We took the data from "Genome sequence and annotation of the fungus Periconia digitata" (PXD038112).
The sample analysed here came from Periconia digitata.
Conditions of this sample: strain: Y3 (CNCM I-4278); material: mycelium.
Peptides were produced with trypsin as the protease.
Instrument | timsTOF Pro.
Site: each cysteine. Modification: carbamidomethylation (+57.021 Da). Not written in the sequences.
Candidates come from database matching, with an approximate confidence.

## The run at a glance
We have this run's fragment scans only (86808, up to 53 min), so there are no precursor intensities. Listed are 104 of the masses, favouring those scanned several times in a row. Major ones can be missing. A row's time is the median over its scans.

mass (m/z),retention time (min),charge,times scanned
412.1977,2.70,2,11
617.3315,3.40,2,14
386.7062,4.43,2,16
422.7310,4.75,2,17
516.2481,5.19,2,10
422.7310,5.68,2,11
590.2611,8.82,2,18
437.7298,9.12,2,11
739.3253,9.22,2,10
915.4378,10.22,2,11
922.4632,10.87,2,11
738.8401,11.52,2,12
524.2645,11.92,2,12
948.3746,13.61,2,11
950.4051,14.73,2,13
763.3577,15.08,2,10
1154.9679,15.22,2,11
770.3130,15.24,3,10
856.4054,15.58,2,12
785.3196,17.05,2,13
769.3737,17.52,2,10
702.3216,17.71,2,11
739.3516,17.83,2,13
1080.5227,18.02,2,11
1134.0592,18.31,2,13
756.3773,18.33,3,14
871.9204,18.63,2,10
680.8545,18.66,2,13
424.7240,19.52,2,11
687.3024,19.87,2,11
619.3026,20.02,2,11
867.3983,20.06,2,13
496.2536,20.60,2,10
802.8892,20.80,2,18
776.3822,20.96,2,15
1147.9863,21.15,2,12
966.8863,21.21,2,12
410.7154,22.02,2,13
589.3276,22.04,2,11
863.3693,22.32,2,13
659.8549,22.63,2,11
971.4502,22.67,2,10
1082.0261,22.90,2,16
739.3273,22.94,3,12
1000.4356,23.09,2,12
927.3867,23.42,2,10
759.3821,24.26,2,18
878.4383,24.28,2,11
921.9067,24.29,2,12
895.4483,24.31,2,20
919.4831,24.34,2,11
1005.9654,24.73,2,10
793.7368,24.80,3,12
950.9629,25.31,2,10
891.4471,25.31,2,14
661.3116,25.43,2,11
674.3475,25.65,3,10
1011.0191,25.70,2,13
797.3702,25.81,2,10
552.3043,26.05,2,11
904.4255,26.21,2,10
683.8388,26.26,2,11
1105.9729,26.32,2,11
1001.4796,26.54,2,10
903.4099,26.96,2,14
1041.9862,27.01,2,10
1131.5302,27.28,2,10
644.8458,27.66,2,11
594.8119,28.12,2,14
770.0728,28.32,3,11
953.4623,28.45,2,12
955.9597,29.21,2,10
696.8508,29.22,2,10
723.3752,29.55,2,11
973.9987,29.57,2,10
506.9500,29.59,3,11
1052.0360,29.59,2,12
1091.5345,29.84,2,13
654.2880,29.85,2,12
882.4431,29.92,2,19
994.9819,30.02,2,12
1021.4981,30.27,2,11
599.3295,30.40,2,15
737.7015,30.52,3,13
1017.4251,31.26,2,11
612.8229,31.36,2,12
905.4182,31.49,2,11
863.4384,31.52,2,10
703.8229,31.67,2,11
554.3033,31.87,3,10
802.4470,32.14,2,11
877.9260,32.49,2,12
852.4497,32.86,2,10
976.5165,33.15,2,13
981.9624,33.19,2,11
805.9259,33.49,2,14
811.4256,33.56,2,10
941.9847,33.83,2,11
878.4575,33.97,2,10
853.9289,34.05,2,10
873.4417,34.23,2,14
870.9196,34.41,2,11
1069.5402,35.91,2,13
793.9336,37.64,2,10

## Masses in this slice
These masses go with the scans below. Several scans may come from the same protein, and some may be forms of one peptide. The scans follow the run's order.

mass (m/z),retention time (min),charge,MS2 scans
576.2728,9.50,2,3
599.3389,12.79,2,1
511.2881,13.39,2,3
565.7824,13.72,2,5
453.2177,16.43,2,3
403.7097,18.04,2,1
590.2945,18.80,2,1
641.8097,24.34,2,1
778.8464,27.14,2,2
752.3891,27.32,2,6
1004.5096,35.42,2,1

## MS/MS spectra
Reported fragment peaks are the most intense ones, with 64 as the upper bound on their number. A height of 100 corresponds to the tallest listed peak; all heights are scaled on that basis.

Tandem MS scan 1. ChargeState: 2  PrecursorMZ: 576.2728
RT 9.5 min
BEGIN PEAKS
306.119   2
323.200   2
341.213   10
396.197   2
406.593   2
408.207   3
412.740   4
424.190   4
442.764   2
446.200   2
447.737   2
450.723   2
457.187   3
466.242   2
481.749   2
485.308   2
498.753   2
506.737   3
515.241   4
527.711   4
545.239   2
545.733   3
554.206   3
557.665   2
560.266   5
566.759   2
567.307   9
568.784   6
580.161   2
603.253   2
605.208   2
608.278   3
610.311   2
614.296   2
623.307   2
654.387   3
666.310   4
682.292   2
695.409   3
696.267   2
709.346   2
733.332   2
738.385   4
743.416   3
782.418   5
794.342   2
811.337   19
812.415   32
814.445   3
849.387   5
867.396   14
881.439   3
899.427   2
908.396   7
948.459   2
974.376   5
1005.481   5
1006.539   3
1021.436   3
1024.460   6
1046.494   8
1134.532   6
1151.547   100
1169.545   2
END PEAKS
Interpretation: (pyro)-QEESKPEPPK (fairly confident, 90%)
Assigned peaks: 341.21 is y3+; 447.74 is y8-NH3++; 567.31 is y5+; 682.29 is b6+; 695.41 is y6+; 782.42 is y7+; 811.34 is b7+; 908.40 is b8+; 1151.55 is precursor+

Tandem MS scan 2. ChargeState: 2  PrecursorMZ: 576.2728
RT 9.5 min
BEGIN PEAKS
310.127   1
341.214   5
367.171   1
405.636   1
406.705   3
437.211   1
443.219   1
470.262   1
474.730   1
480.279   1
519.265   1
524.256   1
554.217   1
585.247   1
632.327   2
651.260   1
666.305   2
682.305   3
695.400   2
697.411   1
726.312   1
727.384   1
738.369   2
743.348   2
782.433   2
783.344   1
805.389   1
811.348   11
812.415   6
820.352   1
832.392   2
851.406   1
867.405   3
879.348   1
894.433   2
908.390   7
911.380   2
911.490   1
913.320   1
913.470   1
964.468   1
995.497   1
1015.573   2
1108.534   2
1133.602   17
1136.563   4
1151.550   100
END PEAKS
The same precursor as scan 1 and at about the same time. Shared peaks include that scan's b6+, b7+, b8+, y3+, y6+ and y7+.
Interpretation: (pyro)-QEESKPEPPK (confident, 99%)
Assigned peaks: 341.21 is y3+; 470.26 is y4+; 585.25 is b5+; 682.31 is b6+; 695.40 is y6+; 782.43 is y7+; 783.34 is a7+; 811.35 is b7+; 894.43 is y8-NH3+; 908.39 is b8+; 911.49 is y8+; 1151.55 is precursor+

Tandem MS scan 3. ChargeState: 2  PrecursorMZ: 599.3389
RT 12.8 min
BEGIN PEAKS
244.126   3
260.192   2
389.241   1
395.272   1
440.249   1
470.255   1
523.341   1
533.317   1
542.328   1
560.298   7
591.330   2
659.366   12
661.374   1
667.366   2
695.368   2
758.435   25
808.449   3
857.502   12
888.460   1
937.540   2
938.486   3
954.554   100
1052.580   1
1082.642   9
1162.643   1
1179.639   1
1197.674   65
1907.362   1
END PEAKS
Interpretation: DKPVVVNGEIK (confident, 99%)
Assigned peaks: 244.13 is b2+; 260.19 is y2+; 389.24 is y3+; 440.25 is b4+; 533.32 is y10-NH3++; 560.30 is y5+; 659.37 is y6+; 758.44 is y7+; 857.50 is y8+; 938.49 is b9+; 954.55 is y9+; 1082.64 is y10+; 1197.67 is precursor+

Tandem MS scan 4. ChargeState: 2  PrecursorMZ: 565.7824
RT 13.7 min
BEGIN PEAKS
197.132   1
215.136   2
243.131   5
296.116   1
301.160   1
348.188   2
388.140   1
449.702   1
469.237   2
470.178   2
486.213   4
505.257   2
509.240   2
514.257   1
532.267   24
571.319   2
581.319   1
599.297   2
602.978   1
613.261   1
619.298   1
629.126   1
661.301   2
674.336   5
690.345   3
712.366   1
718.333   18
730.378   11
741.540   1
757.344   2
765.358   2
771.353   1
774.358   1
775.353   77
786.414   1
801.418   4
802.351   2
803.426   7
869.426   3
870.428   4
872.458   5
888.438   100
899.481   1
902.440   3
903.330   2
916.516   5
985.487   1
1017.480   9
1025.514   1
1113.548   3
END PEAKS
Interpretation: LELGGEPSGGSK (confident, 99%)
Assigned peaks: 215.14 is a2+; 243.13 is b2+; 348.19 is y4+; 509.24 is y11++; 514.26 is y6-H2O+; 532.27 is y6+; 599.30 is b6+; 661.30 is y7+; 718.33 is y8+; 757.34 is y9-H2O+; 765.36 is b8-H2O+; 775.35 is y9+; 870.43 is y10-H2O+; 888.44 is y10+; 1017.48 is y11+

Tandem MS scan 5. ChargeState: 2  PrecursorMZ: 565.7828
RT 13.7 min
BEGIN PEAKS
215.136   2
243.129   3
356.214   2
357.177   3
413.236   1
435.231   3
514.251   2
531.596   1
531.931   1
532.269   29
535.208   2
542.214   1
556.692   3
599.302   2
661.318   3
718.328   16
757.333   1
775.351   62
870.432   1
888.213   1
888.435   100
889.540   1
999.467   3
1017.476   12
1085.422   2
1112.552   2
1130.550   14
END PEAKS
Same precursor as scan 4 and at about the same time. Recurring here: that scan's b2+, b6+, y6+, y8+, y9+, y10+ and y11+.
Interpretation: LELGGEPSGGSK (confident, 99%)
Assigned peaks: 215.14 is a2+; 243.13 is b2+; 356.21 is b3+; 357.18 is internal-ELGG; 413.24 is b4+; 514.25 is y6-H2O+; 532.27 is y6+; 599.30 is b6+; 718.33 is y8+; 757.33 is y9-H2O+; 775.35 is y9+; 870.43 is y10-H2O+; 888.44 is y10+; 999.47 is y11-H2O+; 1017.48 is y11+

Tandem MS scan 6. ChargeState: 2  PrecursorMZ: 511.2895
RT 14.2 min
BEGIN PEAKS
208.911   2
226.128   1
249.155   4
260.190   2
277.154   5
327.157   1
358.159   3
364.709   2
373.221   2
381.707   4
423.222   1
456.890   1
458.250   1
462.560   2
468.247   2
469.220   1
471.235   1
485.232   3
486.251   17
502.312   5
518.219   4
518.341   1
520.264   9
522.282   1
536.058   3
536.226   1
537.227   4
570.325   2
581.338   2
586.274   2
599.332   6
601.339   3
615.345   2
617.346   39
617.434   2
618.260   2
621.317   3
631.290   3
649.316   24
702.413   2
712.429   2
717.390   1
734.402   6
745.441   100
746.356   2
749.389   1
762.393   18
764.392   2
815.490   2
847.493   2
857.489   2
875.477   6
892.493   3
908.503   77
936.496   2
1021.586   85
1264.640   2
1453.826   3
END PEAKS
Interpretation: LYKDEILK (fairly confident, 90%)
Assigned peaks: 249.16 is a2+; 277.15 is b2+; 358.16 is internal-DEI; 364.71 is y6-NH3++; 373.22 is y6++; 381.71 is b6++; 486.25 is internal-KDEI; 502.31 is y4+; 520.26 is b4+; 599.33 is y5-H2O+; 617.35 is y5+; 621.32 is a5+; 649.32 is b5+; 734.40 is a6+; 745.44 is y6+; 762.39 is b6+; 847.49 is a7+; 857.49 is b7-H2O+; 875.48 is b7+; 908.50 is y7+; 1021.59 is precursor+

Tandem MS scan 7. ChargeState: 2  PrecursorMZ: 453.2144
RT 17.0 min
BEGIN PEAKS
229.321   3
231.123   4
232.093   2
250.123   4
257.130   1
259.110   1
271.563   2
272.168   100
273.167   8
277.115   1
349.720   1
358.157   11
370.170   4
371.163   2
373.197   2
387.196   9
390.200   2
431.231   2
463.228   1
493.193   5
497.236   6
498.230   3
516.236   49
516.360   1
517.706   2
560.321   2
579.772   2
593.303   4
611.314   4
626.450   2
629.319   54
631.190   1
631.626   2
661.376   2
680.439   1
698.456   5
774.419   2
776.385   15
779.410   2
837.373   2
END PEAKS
Interpretation: EFIEDPR (confident, 99%)
Assigned peaks: 272.17 is y2+; 277.12 is b2+; 358.16 is internal-IED; 370.17 is y3-NH3+; 387.20 is y3+; 390.20 is b3+; 498.23 is y4-H2O+; 516.24 is y4+; 611.31 is y5-H2O+; 629.32 is y5+; 776.39 is y6+

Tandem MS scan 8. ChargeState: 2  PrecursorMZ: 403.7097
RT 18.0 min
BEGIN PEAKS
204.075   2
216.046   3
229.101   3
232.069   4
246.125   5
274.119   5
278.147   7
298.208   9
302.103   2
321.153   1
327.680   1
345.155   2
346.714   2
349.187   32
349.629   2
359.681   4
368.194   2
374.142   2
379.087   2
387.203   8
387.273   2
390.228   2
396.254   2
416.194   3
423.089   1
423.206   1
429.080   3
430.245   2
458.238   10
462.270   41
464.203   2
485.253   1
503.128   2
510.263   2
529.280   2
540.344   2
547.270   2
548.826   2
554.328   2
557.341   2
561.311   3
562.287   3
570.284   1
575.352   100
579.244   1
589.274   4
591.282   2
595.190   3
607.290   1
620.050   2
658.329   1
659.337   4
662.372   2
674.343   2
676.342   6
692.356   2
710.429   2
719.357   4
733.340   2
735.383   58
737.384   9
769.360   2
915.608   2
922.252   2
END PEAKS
Interpretation: ACILAMK (confident, 99%)
Assigned peaks: 204.08 is a2+; 246.13 is internal-CI-CO; 274.12 is internal-CI; 278.15 is y2+; 298.21 is internal-ILA; 345.16 is b3+; 349.19 is y3+; 359.68 is y6-NH3++; 368.19 is y6++; 387.20 is internal-CIL; 430.25 is a4+; 458.24 is b4+; 462.27 is y4+; 529.28 is b5+; 575.35 is y5+; 735.38 is y6+

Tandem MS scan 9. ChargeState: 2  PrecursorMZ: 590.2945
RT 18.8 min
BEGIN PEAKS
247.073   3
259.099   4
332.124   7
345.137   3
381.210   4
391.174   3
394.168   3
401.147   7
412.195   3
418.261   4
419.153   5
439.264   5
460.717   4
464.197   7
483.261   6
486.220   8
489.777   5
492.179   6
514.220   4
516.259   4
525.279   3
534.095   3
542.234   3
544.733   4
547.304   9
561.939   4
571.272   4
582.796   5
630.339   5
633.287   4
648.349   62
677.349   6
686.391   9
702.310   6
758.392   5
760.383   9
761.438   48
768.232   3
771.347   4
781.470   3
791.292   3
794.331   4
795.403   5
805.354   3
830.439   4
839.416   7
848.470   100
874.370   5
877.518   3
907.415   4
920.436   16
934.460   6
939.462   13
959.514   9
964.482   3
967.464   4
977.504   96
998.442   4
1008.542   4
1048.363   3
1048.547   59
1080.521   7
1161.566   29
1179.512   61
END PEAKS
Interpretation: MAESITEGTLK (confident, 99%)
Assigned peaks: 332.12 is b3+; 401.15 is b4-H2O+; 418.26 is y4+; 419.15 is b4+; 514.22 is b5-H2O+; 516.26 is y10-NH3++; 547.30 is y5+; 630.34 is y6-H2O+; 633.29 is b6+; 648.35 is y6+; 761.44 is y7+; 848.47 is y8+; 977.50 is y9+; 1048.55 is y10+

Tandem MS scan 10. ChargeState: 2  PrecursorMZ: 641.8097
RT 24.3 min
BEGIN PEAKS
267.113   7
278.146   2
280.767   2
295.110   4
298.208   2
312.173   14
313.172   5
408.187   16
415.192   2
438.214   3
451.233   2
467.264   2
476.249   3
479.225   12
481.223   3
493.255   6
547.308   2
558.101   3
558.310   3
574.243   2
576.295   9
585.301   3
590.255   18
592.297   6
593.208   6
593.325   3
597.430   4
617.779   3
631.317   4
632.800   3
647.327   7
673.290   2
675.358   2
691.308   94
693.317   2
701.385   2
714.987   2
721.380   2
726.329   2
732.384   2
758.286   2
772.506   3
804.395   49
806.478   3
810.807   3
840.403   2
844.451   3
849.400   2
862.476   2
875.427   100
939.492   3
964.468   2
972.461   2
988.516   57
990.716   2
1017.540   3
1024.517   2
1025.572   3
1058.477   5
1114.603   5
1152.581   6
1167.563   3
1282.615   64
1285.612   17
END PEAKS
Interpretation: MYLALTYDHR (confident, 99%)
Assigned peaks: 267.11 is a2+; 295.11 is b2+; 298.21 is internal-LAL; 312.17 is y2+; 408.19 is b3+; 438.21 is y7++; 451.23 is a4+; 479.23 is b4+; 576.30 is y9++; 590.26 is y4+; 632.80 is precursor-H2O++; 673.29 is y5-H2O+; 675.36 is b6-H2O+; 691.31 is y5+; 804.40 is y6+; 875.43 is y7+; 988.52 is y8+; 1282.62 is precursor+

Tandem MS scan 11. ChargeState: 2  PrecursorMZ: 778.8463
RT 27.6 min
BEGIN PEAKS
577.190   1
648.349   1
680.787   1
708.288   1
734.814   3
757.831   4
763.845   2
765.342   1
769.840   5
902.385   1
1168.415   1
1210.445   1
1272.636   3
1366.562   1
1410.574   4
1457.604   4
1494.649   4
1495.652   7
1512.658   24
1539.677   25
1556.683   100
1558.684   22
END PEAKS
Interpretation: VPQMAESITEGTLK + an iron(III) ion in place of three protons (+52.911 Da) (site open) (tentative, 40%)
Assigned peaks: 648.35 is y6+; 680.79 is y12++; 769.84 is precursor-H2O++; 1410.57 is b13+; 1457.60 is y13+; 1556.68 is precursor+

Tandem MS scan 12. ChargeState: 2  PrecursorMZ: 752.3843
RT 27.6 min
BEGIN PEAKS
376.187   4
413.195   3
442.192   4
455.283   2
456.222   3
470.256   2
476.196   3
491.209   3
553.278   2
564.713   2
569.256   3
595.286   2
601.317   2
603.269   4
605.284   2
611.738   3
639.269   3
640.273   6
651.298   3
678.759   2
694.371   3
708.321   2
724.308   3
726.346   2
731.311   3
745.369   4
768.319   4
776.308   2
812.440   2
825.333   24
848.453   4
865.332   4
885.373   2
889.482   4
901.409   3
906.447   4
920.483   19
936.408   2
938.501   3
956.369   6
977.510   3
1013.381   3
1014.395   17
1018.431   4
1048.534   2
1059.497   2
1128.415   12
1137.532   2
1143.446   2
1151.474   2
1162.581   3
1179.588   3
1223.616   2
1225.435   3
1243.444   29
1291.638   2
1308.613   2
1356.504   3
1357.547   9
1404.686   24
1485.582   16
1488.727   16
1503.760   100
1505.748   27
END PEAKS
Compared with scan 9, the neutral mass is about 324.18 Da heavier. Shared peaks include scan 9's y8+, y9+ and y10+.
Interpretation: VPQMAESITEGTLK (fairly confident, 90%)
Assigned peaks: 456.22 is b4+; 639.27 is b6-NH3+; 848.45 is y8+; 977.51 is y9+; 1048.53 is y10+; 1162.58 is y11-NH3+; 1179.59 is y11+; 1404.69 is y13+; 1503.76 is precursor+
Likely interfering peptide: FLDDGMGEYDDAR (2+, m/z 752.30): 491.21 is b4+; 825.33 is y7+; 865.33 is b8+; 956.37 is y8+; 1013.38 is y9+; 1128.42 is y10+; 1243.44 is y11+

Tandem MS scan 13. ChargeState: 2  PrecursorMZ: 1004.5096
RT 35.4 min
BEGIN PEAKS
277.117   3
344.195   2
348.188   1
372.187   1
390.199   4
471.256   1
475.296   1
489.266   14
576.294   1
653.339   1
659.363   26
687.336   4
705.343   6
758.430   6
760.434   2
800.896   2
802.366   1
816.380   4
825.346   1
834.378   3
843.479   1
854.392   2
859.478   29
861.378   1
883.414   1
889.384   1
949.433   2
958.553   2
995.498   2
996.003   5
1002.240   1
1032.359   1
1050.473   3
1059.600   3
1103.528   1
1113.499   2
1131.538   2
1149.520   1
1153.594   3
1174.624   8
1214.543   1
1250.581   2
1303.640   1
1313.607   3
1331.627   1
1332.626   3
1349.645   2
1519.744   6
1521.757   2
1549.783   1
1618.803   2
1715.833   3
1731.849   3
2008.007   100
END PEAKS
Interpretation: EFLVSEEDTVTVGQDLVK (confident, 99%)
Assigned peaks: 277.12 is b2+; 372.19 is b3-H2O+; 390.20 is b3+; 471.26 is b4-H2O+; 489.27 is b4+; 576.29 is b5+; 659.36 is y6+; 687.34 is b6-H2O+; 705.34 is b6+; 758.43 is y7+; 800.90 is y15-H2O++; 816.38 is b7-H2O+; 834.38 is b7+; 859.48 is y8+; 958.55 is y9+; 995.50 is precursor-H2O++; 996.00 is precursor-NH3++; 1050.47 is b9+; 1059.60 is y10+; 1131.54 is b10-H2O+; 1149.52 is b10+; 1174.62 is y11+; 1250.58 is b11+; 1303.64 is y12+; 1331.63 is b12-H2O+; 1349.65 is b12+; 1519.74 is y14+; 1618.80 is y15+; 2008.01 is precursor+

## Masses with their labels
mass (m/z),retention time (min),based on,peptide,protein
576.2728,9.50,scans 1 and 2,(pyro)-QEESKPEPPK,dihydrolipoyllysine-residue succinyltransferase (A0A9W4UNH5)
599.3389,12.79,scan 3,DKPVVVNGEIK,dihydrolipoyllysine-residue succinyltransferase (A0A9W4UNH5)
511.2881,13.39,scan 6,LYKDEILK,dihydrolipoyllysine-residue succinyltransferase (A0A9W4UNH5)
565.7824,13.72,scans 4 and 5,LELGGEPSGGSK,dihydrolipoyllysine-residue succinyltransferase (A0A9W4UNH5)
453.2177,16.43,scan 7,EFIEDPR,dihydrolipoyllysine-residue succinyltransferase (A0A9W4UNH5)
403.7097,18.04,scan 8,ACILAMK,dihydrolipoyllysine-residue succinyltransferase (A0A9W4UNH5)
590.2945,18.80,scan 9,MAESITEGTLK,dihydrolipoyllysine-residue succinyltransferase (A0A9W4UNH5)
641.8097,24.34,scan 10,MYLALTYDHR,dihydrolipoyllysine-residue succinyltransferase (A0A9W4UNH5)
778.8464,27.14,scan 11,VPQMAESITEGTLK with an iron(III) ion in place of three protons (+52.911 Da) (unlocalised) (only a guess),"dihydrolipoyllysine-residue succinyltransferase (A0A9W4UNH5), if the peptide is right"
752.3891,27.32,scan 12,VPQMAESITEGTLK,dihydrolipoyllysine-residue succinyltransferase (A0A9W4UNH5)
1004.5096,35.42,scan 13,EFLVSEEDTVTVGQDLVK,dihydrolipoyllysine-residue succinyltransferase (A0A9W4UNH5)

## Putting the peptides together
- Scans 1, 2, 3, 4, 5, 6, 7, 8, 9, 10, 12 and 13: 10 peptides of dihydrolipoyllysine-residue succinyltransferase (PDIGIT_LOCUS12070, A0A9W4UNH5). These scans cover residues 138-151, 189-218, 255-264, 342-349, 364-370, 480-490, 495-504 and 520-526 of its 531 residues. Scan 11 may belong here too.